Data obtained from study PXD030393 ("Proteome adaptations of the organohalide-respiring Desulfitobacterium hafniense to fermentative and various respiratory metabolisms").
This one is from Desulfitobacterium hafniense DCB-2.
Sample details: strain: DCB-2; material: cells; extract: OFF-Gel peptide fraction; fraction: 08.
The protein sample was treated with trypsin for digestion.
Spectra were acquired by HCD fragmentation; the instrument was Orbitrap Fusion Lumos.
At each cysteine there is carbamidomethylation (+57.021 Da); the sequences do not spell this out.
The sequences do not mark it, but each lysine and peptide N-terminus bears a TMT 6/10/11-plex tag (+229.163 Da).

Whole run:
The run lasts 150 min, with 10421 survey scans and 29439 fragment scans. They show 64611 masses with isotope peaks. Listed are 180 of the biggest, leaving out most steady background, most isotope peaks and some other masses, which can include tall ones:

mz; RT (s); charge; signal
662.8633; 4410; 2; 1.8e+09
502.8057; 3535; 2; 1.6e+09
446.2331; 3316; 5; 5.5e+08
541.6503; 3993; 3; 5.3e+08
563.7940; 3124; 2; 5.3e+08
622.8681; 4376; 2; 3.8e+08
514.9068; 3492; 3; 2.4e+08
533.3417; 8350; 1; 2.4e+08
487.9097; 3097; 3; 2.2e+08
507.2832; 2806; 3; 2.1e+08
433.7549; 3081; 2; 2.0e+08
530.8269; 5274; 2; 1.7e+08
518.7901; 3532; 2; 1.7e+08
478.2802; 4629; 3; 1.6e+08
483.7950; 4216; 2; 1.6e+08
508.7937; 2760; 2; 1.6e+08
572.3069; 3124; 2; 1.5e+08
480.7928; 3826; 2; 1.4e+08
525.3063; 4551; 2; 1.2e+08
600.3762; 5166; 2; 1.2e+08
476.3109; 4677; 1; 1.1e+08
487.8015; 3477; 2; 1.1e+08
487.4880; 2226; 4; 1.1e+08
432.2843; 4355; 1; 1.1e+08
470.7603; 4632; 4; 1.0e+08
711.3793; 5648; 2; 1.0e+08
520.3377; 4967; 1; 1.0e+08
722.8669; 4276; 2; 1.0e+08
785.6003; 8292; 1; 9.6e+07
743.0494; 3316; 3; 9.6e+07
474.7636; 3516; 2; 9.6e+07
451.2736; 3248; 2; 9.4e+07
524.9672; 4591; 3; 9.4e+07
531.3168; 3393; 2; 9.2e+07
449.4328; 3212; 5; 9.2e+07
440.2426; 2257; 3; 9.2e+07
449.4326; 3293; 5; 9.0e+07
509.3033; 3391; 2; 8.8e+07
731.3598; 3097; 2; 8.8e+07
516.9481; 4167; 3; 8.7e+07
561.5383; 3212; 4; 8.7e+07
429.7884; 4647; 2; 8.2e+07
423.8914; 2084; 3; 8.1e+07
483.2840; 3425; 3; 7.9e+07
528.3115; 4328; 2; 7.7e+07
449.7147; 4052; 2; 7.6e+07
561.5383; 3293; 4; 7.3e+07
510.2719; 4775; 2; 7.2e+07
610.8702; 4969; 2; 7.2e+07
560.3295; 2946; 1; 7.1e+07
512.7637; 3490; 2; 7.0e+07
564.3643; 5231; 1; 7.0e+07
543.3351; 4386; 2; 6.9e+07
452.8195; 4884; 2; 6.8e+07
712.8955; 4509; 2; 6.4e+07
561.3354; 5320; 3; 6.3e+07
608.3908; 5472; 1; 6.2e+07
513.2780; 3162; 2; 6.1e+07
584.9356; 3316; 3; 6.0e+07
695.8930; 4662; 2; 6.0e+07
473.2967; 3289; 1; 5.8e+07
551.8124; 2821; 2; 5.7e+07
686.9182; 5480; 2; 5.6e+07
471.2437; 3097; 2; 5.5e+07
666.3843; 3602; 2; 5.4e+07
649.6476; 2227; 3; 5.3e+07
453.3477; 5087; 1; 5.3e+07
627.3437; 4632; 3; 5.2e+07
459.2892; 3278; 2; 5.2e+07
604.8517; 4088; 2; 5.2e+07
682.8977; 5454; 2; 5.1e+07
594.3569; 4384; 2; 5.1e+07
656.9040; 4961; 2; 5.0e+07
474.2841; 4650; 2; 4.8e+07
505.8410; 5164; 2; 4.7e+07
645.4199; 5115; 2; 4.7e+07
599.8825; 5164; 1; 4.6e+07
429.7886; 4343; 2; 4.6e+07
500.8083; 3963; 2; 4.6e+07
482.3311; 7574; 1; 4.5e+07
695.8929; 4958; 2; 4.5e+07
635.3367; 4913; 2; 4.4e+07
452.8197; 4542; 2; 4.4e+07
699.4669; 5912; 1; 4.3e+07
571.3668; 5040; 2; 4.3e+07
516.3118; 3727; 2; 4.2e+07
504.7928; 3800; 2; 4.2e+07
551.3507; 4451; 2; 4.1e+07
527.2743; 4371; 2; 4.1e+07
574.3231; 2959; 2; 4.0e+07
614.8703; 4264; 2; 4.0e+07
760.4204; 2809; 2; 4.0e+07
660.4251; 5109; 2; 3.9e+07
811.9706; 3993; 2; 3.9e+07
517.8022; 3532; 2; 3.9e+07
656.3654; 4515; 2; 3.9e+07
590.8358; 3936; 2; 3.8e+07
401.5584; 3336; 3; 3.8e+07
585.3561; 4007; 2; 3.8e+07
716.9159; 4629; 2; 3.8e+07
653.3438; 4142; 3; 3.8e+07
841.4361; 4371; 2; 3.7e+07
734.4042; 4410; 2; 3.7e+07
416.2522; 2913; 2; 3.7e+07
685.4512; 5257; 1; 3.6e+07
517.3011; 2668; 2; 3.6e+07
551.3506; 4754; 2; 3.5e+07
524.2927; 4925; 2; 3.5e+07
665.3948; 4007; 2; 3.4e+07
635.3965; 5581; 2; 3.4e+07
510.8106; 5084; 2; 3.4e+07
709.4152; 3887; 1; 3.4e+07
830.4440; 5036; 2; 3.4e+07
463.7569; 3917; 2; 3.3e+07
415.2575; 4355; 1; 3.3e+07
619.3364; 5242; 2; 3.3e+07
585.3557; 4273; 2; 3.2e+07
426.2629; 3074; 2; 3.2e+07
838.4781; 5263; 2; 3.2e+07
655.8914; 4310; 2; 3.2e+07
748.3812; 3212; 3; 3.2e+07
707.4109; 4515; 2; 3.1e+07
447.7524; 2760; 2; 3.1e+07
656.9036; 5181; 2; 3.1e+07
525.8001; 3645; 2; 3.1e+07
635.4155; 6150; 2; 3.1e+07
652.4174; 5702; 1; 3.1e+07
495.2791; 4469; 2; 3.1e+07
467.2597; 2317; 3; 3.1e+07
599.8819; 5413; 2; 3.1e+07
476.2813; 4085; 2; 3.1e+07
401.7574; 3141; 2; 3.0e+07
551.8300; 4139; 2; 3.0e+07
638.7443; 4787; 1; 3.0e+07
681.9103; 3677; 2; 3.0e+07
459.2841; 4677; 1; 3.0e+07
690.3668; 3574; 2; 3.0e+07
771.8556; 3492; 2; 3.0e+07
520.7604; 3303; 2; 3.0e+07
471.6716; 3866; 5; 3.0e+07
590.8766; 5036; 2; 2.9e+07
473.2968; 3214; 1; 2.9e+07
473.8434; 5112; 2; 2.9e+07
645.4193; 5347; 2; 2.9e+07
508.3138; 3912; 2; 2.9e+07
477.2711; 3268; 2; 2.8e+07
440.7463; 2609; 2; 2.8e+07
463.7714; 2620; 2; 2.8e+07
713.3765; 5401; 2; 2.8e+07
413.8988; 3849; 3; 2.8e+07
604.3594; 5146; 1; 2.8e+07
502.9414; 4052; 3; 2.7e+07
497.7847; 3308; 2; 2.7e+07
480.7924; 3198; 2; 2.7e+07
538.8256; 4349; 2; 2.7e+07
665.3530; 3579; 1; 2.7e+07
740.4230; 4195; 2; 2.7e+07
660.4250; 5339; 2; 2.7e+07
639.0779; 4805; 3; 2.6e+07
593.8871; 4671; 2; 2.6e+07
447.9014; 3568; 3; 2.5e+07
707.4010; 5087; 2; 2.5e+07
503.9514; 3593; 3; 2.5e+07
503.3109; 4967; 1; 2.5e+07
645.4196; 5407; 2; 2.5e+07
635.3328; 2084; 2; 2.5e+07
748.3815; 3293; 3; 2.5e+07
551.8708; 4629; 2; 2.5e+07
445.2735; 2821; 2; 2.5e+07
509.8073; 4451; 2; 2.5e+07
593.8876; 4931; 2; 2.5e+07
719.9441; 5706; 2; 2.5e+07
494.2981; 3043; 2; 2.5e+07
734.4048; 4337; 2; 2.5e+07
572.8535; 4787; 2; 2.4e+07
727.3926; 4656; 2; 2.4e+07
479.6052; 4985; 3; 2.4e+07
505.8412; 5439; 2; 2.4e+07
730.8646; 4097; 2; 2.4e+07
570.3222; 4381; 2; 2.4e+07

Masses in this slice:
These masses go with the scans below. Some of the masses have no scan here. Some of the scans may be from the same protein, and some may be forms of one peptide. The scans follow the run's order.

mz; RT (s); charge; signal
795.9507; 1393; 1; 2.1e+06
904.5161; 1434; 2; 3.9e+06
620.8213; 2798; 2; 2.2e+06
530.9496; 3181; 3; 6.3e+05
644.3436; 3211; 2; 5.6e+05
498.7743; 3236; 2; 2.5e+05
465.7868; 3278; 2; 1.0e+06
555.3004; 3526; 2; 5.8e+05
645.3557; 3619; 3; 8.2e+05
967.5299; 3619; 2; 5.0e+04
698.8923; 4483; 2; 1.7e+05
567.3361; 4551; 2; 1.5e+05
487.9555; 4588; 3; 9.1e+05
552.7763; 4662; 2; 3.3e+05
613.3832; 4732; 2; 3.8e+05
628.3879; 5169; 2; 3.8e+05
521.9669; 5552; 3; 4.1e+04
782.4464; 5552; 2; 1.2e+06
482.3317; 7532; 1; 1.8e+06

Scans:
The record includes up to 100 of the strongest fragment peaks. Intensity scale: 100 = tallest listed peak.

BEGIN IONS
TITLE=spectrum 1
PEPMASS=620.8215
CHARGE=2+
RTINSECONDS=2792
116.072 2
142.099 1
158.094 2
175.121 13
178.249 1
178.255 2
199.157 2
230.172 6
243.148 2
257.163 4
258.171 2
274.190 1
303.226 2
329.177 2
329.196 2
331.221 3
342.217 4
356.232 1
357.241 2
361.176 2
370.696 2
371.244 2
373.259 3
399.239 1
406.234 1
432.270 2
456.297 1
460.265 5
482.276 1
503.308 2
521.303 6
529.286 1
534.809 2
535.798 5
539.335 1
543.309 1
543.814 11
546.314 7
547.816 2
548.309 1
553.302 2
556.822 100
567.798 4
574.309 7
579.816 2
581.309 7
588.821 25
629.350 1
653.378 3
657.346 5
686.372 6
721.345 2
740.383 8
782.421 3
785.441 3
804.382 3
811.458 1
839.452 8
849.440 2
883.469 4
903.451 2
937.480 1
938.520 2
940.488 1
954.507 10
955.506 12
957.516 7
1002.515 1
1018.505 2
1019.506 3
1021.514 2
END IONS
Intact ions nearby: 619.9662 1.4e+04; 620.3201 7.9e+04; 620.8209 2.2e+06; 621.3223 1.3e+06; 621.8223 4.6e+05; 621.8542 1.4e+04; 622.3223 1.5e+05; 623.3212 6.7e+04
Matches:
1. TENM[Oxidation]M[Oxidation]VVR	0.90
Source protein: Peptidase M24 (Dhaf_4587, B8FWU0)
Annotation:
y1-NH3 158.094
y1 175.121
tag ion 230.172
y2-NH3 257.163
y2 274.190
a1 303.226
b1 331.221
y3-NH3 356.232
y3 373.259
a2 432.270
y4-CH4SO 456.297
b2 460.265
a3 546.314
b3 574.309
precursor-CH4SO^2+ 588.821
b4-CH4SO 657.346
b4 721.345
b5-CH4SO 804.382
b6-CH4SO 903.451

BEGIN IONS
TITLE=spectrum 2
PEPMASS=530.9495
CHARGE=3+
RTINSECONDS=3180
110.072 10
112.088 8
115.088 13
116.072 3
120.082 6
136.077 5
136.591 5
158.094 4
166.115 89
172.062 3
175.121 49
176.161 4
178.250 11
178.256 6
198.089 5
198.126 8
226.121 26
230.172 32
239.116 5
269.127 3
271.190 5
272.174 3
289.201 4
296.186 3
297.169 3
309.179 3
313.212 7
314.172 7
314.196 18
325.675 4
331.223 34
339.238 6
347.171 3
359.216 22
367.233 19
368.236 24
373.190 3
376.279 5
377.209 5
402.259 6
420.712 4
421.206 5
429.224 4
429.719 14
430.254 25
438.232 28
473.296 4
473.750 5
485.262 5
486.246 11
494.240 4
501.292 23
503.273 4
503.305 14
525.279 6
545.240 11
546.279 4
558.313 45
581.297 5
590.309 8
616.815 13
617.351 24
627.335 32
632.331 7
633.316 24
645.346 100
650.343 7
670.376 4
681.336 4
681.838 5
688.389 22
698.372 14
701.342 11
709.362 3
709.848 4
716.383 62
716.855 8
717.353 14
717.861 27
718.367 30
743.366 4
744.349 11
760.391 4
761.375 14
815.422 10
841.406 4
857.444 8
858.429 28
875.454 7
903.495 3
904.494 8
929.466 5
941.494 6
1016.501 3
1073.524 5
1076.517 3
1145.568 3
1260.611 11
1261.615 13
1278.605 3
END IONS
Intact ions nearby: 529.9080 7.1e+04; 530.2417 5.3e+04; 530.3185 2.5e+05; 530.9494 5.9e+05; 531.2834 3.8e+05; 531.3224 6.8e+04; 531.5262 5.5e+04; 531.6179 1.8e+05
Matches:
1. EAAGSAPQFGDRR	0.99
Source protein: Delta-aminolevulinic acid dehydratase (Dhaf_3351, B8G2L9)
Annotation:
R-NH3 immonium 112.088
F immonium 120.082
y1-NH3 158.094
y2^2+ 166.115
y1 175.121
internal PQ-CO 198.126
internal PQ 226.121
tag ion 230.172
y2-H2O 313.212
y2-NH3 314.196
y5^2+ 325.675
y2 331.223
b1 359.216
internal PQF 373.190
a2 402.259
y3-NH3 429.224
y7-NH3^2+ 429.719
b2 430.254
y7^2+ 438.232
a3 473.296
y8^2+ 473.750
y4-H2O 485.262
y4-NH3 486.246
b3 501.292
y4 503.273
precursor-NH3^3+ 525.279
internal PQFGD 545.240
b4 558.313
y11^2+ 581.297
y12^2+ 616.815
a5 617.351
b5-H2O 627.335
y5-H2O 632.331
y5-NH3 633.316
b5 645.346
y5 650.343
a6 688.389
b6-H2O 698.372
internal PQFGDR 701.342
b6 716.383
y6-H2O 760.391
y6-NH3 761.375
y7-H2O 857.444
y7-NH3 858.429
y7 875.454
y8-NH3 929.466
b8 941.494
y9-NH3 1016.501
y10-NH3 1073.524
b11 1260.611
b11 iso1 1261.615

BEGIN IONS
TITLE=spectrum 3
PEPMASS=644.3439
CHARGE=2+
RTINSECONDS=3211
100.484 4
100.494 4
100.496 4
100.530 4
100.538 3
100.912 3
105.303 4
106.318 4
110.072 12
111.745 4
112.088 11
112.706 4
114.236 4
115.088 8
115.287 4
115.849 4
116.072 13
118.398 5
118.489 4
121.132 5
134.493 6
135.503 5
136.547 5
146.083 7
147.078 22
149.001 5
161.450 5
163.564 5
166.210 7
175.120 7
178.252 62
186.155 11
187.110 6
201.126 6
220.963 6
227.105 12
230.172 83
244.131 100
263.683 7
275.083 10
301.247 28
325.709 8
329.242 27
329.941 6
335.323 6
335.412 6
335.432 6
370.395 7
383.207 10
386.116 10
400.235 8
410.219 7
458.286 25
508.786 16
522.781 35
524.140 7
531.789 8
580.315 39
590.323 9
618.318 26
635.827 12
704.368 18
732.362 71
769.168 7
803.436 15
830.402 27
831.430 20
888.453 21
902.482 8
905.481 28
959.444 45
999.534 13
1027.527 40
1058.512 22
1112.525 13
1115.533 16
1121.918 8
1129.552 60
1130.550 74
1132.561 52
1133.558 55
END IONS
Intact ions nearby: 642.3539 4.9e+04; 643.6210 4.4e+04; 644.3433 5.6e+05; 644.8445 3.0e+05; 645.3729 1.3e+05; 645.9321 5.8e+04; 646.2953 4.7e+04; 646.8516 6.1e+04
Matches:
1. VECNVGRPQ	0.99
Source protein: Elongation factor G (fusA, B8G1W3)
Annotation:
R-NH3 immonium 112.088
y1 147.078
y2-NH3 227.105
tag ion 230.172
y2 244.131
a1 301.247
b1 329.242
y3-NH3 383.207
y3 400.235
b2 458.286
b7^2+ 522.781
a3 590.323
b3 618.318
precursor-NH3^2+ 635.827
a4 704.368
b4 732.362
a5 803.436
y7 830.402
b5 831.430
b6 888.453
y8 959.444
b7-NH3 1027.527

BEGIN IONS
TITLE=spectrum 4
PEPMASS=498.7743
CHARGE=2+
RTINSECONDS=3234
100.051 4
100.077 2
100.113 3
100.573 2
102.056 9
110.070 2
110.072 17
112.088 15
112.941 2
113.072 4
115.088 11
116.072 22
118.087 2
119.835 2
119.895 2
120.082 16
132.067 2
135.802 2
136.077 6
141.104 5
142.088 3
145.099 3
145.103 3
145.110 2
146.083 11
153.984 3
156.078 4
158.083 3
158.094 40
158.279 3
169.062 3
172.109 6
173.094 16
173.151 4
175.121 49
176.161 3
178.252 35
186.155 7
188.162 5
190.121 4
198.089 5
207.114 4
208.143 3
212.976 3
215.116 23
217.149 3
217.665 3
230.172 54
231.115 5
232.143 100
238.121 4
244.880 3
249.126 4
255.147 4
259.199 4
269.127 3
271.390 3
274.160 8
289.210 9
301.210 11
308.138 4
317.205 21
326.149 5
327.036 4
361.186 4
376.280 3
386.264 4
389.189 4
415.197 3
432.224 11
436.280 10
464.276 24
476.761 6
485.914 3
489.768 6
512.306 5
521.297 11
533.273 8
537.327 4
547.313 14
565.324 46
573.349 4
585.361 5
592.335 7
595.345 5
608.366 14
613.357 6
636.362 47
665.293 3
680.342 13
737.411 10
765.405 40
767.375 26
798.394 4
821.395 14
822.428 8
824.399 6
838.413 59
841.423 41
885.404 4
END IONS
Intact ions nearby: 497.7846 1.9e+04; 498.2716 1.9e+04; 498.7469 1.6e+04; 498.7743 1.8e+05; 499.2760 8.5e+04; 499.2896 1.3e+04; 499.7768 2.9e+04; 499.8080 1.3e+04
Matches:
1. SFTAEGR	0.99
Source protein: PSP1 domain protein (Dhaf_0062, B8FY26)
Annotation:
E immonium 102.056
R-NH3 immonium 112.088
F immonium 120.082
internal TA-CO 145.099
y1-NH3 158.094
internal TA 173.094
y1 175.121
y2-NH3 215.116
tag ion 230.172
internal FT-H2O 231.115
y2 232.143
internal FT 249.126
a1 289.210
b1 317.205
y3 361.186
y4-NH3 415.197
y4 432.224
a2 436.280
b2 464.276
precursor-H2O^2+ 489.768
y5 533.273
a3 537.327
b3-H2O 547.313
b3 565.324
a4 608.366
b4 636.362
y6 680.342
a5 737.411
b5 765.405
b6 822.428

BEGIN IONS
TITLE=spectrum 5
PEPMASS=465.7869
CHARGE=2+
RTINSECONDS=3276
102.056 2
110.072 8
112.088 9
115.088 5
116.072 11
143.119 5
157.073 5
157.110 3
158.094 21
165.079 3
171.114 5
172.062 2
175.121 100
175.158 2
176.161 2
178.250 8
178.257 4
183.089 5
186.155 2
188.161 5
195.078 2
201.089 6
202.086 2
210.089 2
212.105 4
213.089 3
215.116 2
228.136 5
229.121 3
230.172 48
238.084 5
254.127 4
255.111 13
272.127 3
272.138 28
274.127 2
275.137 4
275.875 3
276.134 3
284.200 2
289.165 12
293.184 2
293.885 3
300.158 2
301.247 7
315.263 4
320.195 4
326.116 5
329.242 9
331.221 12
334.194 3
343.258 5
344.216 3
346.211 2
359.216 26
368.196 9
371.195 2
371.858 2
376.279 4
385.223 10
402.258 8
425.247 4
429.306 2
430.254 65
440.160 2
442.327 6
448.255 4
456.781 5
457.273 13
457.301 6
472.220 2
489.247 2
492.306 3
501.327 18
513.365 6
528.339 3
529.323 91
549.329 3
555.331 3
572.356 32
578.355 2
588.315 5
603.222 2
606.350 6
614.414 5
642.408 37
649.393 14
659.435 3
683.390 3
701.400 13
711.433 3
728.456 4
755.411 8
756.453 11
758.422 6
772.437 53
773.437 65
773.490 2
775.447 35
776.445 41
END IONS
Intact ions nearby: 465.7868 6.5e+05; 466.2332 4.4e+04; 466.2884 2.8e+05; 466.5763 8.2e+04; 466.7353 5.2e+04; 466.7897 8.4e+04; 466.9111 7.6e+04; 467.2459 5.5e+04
Matches:
1. IVAEGGR	0.85
2. something else	0.15
Source protein: Hydrogenase, Fe-only (Dhaf_2037, B8FRF9)
Annotation:
E immonium 102.056
R-NH3 immonium 112.088
y1-H2O 157.110
y1-NH3 158.094
y1 175.121
y2-NH3 215.116
tag ion 230.172
y3-NH3 272.138
y3 289.165
internal VAE 300.158
a1 315.263
b1 343.258
b2 442.327
precursor-H2O^2+ 456.781
precursor-NH3^2+ 457.273
y5-NH3 472.220
y5 489.247
b3 513.365
y6 588.315
a4 614.414
b4 642.408
a6 728.456
b6 756.453

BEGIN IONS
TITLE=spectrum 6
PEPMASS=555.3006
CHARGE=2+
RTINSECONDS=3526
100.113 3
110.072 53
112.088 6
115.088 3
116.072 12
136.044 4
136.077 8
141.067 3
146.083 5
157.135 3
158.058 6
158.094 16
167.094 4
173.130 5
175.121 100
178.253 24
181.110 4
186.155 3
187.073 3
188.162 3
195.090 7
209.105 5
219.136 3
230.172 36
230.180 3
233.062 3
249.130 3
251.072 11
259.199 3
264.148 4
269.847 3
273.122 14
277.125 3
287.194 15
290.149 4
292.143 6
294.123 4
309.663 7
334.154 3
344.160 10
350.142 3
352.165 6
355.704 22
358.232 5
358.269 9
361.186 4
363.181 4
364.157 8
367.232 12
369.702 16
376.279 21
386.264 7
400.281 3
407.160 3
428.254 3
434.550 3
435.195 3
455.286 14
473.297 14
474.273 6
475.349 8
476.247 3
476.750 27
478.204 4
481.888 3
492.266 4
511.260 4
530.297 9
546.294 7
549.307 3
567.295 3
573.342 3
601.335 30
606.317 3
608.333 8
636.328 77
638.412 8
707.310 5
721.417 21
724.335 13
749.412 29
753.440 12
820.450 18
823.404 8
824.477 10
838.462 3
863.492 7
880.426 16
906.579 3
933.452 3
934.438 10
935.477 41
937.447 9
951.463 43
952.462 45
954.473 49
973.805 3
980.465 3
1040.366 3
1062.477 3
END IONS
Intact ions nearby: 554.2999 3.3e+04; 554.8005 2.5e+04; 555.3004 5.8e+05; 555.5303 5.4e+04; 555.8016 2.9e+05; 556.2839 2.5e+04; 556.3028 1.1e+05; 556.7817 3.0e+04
Matches:
1. GVSM[Dioxidation]IADR	0.90
Source protein: Elongation factor G (fusA, B8G1W3)
Annotation:
R-NH3 immonium 112.088
y1-NH3 158.094
y1 175.121
tag ion 230.172
a1 259.199
y2-NH3 273.122
b1 287.194
y2 290.149
y3-NH3 344.160
internal VSM[Dioxidation] 350.142
a2 358.269
y3 361.186
internal SM[Dioxidation]I 364.157
b2 386.264
internal SM[Dioxidation]IA 435.195
b3-H2O 455.286
b3 473.297
y4 474.273
precursor-H2O^2+ 546.294
a4 608.333
b4 636.328
y6-NH3 707.310
a5 721.417
y6 724.335
b5 749.412
b6 820.450
y7 823.404
b7 935.477

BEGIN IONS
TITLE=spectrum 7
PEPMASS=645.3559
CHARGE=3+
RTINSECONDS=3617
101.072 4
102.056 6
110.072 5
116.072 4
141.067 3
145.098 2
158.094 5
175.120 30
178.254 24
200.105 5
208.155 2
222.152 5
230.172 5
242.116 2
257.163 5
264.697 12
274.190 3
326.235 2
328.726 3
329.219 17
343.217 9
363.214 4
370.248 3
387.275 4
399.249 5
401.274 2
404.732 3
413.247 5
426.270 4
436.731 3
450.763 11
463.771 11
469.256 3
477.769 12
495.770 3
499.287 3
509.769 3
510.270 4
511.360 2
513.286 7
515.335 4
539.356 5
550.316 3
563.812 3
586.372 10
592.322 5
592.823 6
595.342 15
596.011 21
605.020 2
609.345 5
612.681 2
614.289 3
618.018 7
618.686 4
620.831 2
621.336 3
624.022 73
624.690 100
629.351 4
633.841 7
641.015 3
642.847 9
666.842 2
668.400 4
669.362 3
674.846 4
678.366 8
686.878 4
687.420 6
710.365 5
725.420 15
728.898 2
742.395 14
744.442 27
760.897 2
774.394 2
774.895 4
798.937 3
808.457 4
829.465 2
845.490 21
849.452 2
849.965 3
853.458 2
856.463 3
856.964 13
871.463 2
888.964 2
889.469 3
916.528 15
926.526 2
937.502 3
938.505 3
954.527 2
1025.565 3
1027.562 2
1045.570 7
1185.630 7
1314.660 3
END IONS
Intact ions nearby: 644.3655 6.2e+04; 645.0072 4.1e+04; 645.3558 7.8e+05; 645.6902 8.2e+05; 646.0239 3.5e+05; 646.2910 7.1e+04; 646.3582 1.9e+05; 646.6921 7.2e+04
Matches:
1. GRIEGM[Oxidation]EATGTAQIVR	0.99
Source protein: Elongation factor G (fusA, B8G1W3)
Annotation:
Q immonium 101.072
E immonium 102.056
y1-NH3 158.094
y1 175.120
b2^2+ 222.152
tag ion 230.172
y2-NH3 257.163
y2 274.190
b4^2+ 343.217
b5-NH3^2+ 363.214
y3-NH3 370.248
y3 387.275
b2-NH3 426.270
b6-NH3^2+ 436.731
b7^2+ 509.769
y4 515.335
b3-NH3 539.356
y5 586.372
precursor-CH4SO^3+ 624.022
b4-NH3 668.400
b11^2+ 674.846
y6 687.420
b12^2+ 710.365
b5-NH3 725.420
y7 744.442
b13^2+ 774.394
b13^2+ iso1 774.895
y8 845.490
y9 916.528
b7-CH4SO 954.527
b8-CH4SO 1025.565
y10-H2O 1027.562
y10 1045.570
y12-CH4SO 1185.630

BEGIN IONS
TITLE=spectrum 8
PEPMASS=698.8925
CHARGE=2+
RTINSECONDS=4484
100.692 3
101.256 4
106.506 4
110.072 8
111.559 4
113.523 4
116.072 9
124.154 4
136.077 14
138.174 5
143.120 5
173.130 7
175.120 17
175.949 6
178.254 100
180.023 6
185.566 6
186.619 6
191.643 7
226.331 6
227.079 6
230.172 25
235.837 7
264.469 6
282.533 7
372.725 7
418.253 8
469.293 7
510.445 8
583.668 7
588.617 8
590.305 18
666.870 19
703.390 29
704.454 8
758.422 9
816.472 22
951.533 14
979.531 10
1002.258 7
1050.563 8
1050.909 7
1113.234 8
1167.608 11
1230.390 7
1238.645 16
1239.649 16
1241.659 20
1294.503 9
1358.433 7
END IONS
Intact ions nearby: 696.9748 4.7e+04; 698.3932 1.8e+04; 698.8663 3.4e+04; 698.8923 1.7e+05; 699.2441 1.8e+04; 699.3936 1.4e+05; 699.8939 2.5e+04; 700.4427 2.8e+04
Matches:
1. SESGIIYAATR	0.90
Source protein: DNA helicase RecQ (Dhaf_2928, B8FYM8)
Annotation:
Y immonium 136.077
y1 175.120
tag ion 230.172
a2 418.253
b4 590.305
b5 703.390
b6 816.472
y9 951.533
b7 979.531
b8 1050.563

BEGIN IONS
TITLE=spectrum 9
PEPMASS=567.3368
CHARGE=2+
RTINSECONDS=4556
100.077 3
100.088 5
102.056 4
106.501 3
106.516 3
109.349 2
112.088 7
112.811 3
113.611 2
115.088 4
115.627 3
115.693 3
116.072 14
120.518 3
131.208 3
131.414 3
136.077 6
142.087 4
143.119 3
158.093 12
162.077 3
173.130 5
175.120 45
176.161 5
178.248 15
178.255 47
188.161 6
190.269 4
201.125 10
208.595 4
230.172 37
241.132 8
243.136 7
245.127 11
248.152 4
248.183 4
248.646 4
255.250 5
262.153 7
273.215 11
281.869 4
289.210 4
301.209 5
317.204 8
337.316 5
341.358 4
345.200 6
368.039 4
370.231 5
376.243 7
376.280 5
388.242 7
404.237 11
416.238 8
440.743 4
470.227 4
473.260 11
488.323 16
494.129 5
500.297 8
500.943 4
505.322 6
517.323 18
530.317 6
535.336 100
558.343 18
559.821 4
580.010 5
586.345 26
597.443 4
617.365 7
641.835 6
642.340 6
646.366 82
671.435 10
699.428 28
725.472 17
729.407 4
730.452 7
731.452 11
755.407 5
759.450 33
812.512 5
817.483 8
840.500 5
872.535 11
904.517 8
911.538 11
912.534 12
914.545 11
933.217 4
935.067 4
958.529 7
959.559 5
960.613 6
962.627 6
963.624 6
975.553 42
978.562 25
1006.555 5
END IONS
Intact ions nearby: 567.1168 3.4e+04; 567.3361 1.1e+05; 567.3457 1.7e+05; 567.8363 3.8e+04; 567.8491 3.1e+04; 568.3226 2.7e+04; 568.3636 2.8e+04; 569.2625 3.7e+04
Matches:
1. DAGIILM[Oxidation]R	0.85
2. something else	0.15
Source protein: Transcriptional regulator, ArsR family (Dhaf_2130, B8FS28)
Annotation:
R-NH3 immonium 112.088
y1-NH3 158.093
y1 175.120
tag ion 230.172
a1 317.204
b1 345.200
a2 388.242
b2 416.238
b3 473.260
y4-H2O 530.317
precursor-CH4SO^2+ 535.336
b4 586.345
a5 671.435
b5 699.428
y7-CH4SO 725.472
b6 812.512
b7 959.559

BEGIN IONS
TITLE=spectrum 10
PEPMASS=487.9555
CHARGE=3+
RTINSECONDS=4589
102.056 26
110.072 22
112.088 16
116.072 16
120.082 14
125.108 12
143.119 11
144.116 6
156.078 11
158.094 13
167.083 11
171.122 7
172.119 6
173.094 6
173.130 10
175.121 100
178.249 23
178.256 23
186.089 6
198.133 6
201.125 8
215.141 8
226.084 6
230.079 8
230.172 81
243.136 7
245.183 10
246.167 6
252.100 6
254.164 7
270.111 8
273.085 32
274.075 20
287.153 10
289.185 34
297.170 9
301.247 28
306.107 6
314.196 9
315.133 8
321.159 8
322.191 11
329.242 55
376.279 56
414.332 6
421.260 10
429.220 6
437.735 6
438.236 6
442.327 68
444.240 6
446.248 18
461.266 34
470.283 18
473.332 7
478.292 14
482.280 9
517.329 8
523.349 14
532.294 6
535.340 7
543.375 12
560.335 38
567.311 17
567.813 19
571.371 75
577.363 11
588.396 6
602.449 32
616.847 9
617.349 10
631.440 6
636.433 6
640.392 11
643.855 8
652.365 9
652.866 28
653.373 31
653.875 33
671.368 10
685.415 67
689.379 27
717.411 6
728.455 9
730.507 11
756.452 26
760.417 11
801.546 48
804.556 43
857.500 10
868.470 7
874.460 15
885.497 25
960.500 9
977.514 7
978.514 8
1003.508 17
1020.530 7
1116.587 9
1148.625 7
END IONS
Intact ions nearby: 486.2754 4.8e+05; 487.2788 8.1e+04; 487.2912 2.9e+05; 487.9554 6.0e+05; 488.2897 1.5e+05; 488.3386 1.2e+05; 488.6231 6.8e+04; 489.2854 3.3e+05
Matches:
1. VLENAEVFRR	0.99
Source protein: Cell shape-determining protein MreB (mreB, B8FVF4)
Annotation:
E immonium 102.056
R-NH3 immonium 112.088
F immonium 120.082
y1-NH3 158.094
y1 175.121
internal NA 186.089
internal LE-CO 215.141
tag ion 230.172
internal LE 243.136
y4^2+ 289.185
a1 301.247
y2-NH3 314.196
internal ENA 315.133
b1 329.242
a2 414.332
y7-NH3^2+ 437.735
y7-NH3^2+ iso1 438.236
b2 442.327
y7^2+ 446.248
y3-NH3 461.266
y3 478.292
precursor-NH3^3+ 482.280
internal EVFR 532.294
a3 543.375
y4-NH3 560.335
y9^2+ 567.311
y9^2+ iso1 567.813
b3 571.371
y4 577.363
b4 685.415
y5-NH3 689.379
a5 728.455
b5 756.452
y6-NH3 760.417
a6 857.500
b6-NH3 868.470
y7-NH3 874.460
b6 885.497
y8-NH3 1003.508
y8 1020.530
y9-NH3 1116.587

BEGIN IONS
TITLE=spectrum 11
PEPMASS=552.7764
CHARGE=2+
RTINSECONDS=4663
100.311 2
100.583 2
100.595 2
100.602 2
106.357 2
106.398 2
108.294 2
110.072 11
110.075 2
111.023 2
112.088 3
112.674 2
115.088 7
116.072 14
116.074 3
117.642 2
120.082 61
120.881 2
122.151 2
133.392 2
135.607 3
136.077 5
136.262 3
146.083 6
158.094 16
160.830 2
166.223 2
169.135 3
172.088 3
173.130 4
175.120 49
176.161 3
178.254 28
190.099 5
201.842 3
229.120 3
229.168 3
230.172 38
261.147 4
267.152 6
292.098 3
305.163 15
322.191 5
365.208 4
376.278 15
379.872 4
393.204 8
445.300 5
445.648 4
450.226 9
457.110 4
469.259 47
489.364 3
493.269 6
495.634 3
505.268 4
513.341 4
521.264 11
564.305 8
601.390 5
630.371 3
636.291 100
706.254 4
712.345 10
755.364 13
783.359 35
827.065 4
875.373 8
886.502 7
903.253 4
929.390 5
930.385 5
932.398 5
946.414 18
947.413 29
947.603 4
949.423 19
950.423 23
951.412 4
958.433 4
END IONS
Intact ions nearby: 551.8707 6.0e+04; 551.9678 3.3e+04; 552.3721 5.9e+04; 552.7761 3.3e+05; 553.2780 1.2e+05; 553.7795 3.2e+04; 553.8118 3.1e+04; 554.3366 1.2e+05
Matches:
1. M[Dioxidation]GADFFR	0.90
Source protein: Elongation factor G (fusA, B8G1W3)
Annotation:
R-NH3 immonium 112.088
F immonium 120.082
y1-NH3 158.094
y1 175.120
tag ion 230.172
y2-NH3 305.163
y2 322.191
a1 365.208
b1 393.204
b2 450.226
y3 469.259
a3 493.269
b3 521.264
b4 636.291
y6 712.345
a5 755.364
b5 783.359

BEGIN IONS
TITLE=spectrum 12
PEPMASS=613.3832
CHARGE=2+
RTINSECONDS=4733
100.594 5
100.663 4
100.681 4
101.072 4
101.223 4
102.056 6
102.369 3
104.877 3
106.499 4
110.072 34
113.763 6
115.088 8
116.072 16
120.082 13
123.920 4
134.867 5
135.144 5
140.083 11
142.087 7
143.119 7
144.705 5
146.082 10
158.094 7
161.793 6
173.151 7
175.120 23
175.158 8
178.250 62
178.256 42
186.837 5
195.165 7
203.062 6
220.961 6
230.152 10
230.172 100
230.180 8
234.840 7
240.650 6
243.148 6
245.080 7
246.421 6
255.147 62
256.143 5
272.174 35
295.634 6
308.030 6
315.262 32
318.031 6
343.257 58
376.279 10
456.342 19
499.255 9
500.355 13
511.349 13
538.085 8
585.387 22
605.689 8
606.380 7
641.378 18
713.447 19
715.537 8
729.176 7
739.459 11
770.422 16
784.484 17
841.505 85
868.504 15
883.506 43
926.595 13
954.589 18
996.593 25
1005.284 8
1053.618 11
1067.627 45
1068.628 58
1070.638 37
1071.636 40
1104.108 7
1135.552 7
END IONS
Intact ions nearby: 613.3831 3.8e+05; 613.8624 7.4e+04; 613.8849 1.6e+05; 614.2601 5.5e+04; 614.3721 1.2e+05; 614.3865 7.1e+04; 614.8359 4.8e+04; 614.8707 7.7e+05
Matches:
1. IIEQAGIPR	0.99
Source protein: Transcriptional regulator, TetR family (Dhaf_4675, B8FXS1)
Annotation:
Q immonium 101.072
E immonium 102.056
y1-NH3 158.094
y1 175.120
tag ion 230.172
y2-NH3 255.147
y2 272.174
a1 315.262
b1 343.257
b2 456.342
b3 585.387
y6 641.378
b4 713.447
y7 770.422
b5 784.484
b6 841.505
y8 883.506
a7 926.595
b7 954.589

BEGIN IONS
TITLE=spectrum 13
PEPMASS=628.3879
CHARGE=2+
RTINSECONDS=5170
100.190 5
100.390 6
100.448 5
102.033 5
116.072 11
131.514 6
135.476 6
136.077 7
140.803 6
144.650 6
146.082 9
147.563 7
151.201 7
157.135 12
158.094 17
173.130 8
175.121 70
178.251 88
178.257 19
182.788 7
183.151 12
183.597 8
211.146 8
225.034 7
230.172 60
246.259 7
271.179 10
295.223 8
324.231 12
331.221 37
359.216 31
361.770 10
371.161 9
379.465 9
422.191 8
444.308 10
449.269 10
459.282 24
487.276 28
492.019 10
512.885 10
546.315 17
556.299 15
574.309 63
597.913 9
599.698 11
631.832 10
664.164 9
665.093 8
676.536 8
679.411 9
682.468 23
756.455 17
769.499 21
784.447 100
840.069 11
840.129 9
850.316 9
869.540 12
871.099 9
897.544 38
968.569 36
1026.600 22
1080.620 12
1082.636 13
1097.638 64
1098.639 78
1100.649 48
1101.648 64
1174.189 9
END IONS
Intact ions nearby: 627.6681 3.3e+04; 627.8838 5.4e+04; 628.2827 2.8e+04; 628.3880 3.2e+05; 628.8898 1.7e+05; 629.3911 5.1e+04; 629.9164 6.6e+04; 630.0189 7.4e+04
Matches:
1. EQSPLLALR	0.99
Source protein: DNA mismatch repair protein MutL (mutL, B8FWE6)
Annotation:
y1-NH3 158.094
y1 175.121
tag ion 230.172
y2-NH3 271.179
internal PLL 324.231
a1 331.221
b1 359.216
a2 459.282
b2 487.276
a3 546.315
b3-H2O 556.299
b3 574.309
y6 682.468
a5 756.455
y7 769.499
b5 784.447
b7 968.569

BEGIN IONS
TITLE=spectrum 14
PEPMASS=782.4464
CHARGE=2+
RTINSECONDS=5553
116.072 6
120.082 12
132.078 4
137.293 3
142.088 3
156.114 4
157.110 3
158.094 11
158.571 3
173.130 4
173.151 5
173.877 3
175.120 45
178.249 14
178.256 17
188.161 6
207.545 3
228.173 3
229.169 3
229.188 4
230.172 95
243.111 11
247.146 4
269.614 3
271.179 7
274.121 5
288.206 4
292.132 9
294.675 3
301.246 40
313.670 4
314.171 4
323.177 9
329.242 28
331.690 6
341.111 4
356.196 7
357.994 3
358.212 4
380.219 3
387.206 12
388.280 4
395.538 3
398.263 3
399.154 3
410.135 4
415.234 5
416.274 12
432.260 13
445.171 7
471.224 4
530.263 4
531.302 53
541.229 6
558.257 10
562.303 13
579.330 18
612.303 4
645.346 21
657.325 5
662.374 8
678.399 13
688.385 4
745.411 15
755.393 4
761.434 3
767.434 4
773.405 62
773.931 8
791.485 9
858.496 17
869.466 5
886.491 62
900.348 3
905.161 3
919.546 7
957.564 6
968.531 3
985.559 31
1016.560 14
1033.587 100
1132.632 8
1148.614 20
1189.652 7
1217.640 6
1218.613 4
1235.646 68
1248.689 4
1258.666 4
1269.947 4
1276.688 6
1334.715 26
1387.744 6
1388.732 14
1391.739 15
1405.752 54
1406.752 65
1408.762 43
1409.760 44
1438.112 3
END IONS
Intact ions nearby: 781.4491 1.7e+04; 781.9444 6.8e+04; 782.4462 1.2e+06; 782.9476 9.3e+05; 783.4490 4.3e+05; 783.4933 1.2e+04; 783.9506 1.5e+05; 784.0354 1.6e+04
Matches:
1. VSDNQLVFGSLR	0.99
Source protein: Uncharacterized protein (Dhaf_3710, B8FRG6)
Annotation:
F immonium 120.082
y1-H2O 157.110
y1-NH3 158.094
y1 175.120
tag ion 230.172
internal NQ 243.111
internal VF 247.146
y2-NH3 271.179
internal FGS-H2O 274.121
y2 288.206
internal FGS 292.132
a1 301.246
b1 329.242
internal NQL 356.196
y3-NH3 358.212
a2 388.280
b2-H2O 398.263
y4-NH3 415.234
b2 416.274
y4 432.260
internal SDNQ 445.171
internal DNQL 471.224
b3 531.302
y5-NH3 562.303
y5 579.330
b4 645.346
y6 678.399
a5 745.411
b5-H2O 755.393
b5 773.405
precursor-NH3^2+ 773.931
y7 791.485
a6 858.496
b6-NH3 869.466
b6 886.491
y8 919.546
a7 957.564
b7-NH3 968.531
b7 985.559
y9-NH3 1016.560
y9 1033.587
b8 1132.632
y10 1148.614
b9 1189.652
y11-H2O 1217.640
y11-NH3 1218.613
y11 1235.646
a10 1248.689
b10-H2O 1258.666
b10 1276.688

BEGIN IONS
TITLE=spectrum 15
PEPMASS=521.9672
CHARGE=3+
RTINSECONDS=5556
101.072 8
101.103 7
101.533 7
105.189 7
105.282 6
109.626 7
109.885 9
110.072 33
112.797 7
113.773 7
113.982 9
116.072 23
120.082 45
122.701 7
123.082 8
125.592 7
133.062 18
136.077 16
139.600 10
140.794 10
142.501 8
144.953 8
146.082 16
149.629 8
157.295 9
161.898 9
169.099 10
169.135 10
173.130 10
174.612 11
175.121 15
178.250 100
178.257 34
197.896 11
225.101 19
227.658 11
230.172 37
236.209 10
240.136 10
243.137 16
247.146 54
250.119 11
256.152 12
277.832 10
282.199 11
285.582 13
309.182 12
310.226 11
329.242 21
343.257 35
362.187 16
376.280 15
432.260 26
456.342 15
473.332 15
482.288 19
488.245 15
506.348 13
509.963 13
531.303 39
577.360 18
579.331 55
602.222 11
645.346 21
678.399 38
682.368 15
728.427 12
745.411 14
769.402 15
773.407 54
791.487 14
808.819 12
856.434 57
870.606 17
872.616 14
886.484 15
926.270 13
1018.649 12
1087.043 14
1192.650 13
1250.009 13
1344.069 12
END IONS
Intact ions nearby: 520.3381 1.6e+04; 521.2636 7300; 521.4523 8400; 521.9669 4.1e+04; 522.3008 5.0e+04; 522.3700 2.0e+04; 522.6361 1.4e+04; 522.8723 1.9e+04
Same neutral mass as scan 14, in a different charge state and at about the same time. Recurring here: that scan's b4, b5, b6, y1, y4, y5, y6 and y7.
Matches:
1. VSDNQLVFGSLR	0.99
Source protein: Uncharacterized protein (Dhaf_3710, B8FRG6)
Annotation:
Q immonium 101.072
F immonium 120.082
y1 175.121
tag ion 230.172
b1 329.242
y4 432.260
b3 531.303
y5 579.331
b4 645.346
y6 678.399
a5 745.411
b5 773.407
y7 791.487
b6 886.484

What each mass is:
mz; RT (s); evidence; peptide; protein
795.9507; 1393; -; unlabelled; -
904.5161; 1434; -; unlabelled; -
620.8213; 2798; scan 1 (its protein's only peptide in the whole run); TENM[Oxidation]M[Oxidation]VVR; Peptidase M24 (B8FWU0) (rests on one peptide)
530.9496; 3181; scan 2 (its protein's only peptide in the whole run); EAAGSAPQFGDRR; Delta-aminolevulinic acid dehydratase (B8G2L9) (rests on one peptide)
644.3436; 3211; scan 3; VECNVGRPQ; fusA
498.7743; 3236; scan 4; SFTAEGR; PSP1 domain protein (B8FY26)
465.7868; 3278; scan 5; IVAEGGR; Hydrogenase, Fe-only (B8FRF9)
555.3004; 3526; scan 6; GVSM[Dioxidation]IADR; fusA
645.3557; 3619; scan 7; GRIEGM[Oxidation]EATGTAQIVR; fusA
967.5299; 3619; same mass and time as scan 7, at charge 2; GRIEGM[Oxidation]EATGTAQIVR; fusA
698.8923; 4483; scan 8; SESGIIYAATR; DNA helicase RecQ (B8FYM8)
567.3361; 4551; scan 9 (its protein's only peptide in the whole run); DAGIILM[Oxidation]R; Transcriptional regulator, ArsR family (B8FS28) (rests on one peptide)
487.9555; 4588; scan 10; VLENAEVFRR; mreB
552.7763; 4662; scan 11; M[Dioxidation]GADFFR; fusA
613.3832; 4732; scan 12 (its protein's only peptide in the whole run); IIEQAGIPR; Transcriptional regulator, TetR family (B8FXS1) (rests on one peptide)
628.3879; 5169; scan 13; EQSPLLALR; mutL
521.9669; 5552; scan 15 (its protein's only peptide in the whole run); VSDNQLVFGSLR; Uncharacterized protein (B8FRG6) (rests on one peptide)
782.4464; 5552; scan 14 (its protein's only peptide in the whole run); VSDNQLVFGSLR; Uncharacterized protein (B8FRG6) (rests on one peptide)
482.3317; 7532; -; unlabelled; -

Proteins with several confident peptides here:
- Scans 3, 6, 7 and 11: 4 peptides of Elongation factor G (fusA, B8G1W3). These scans cover residues 140-154, 470-478 and 627-642 of its 692 residues.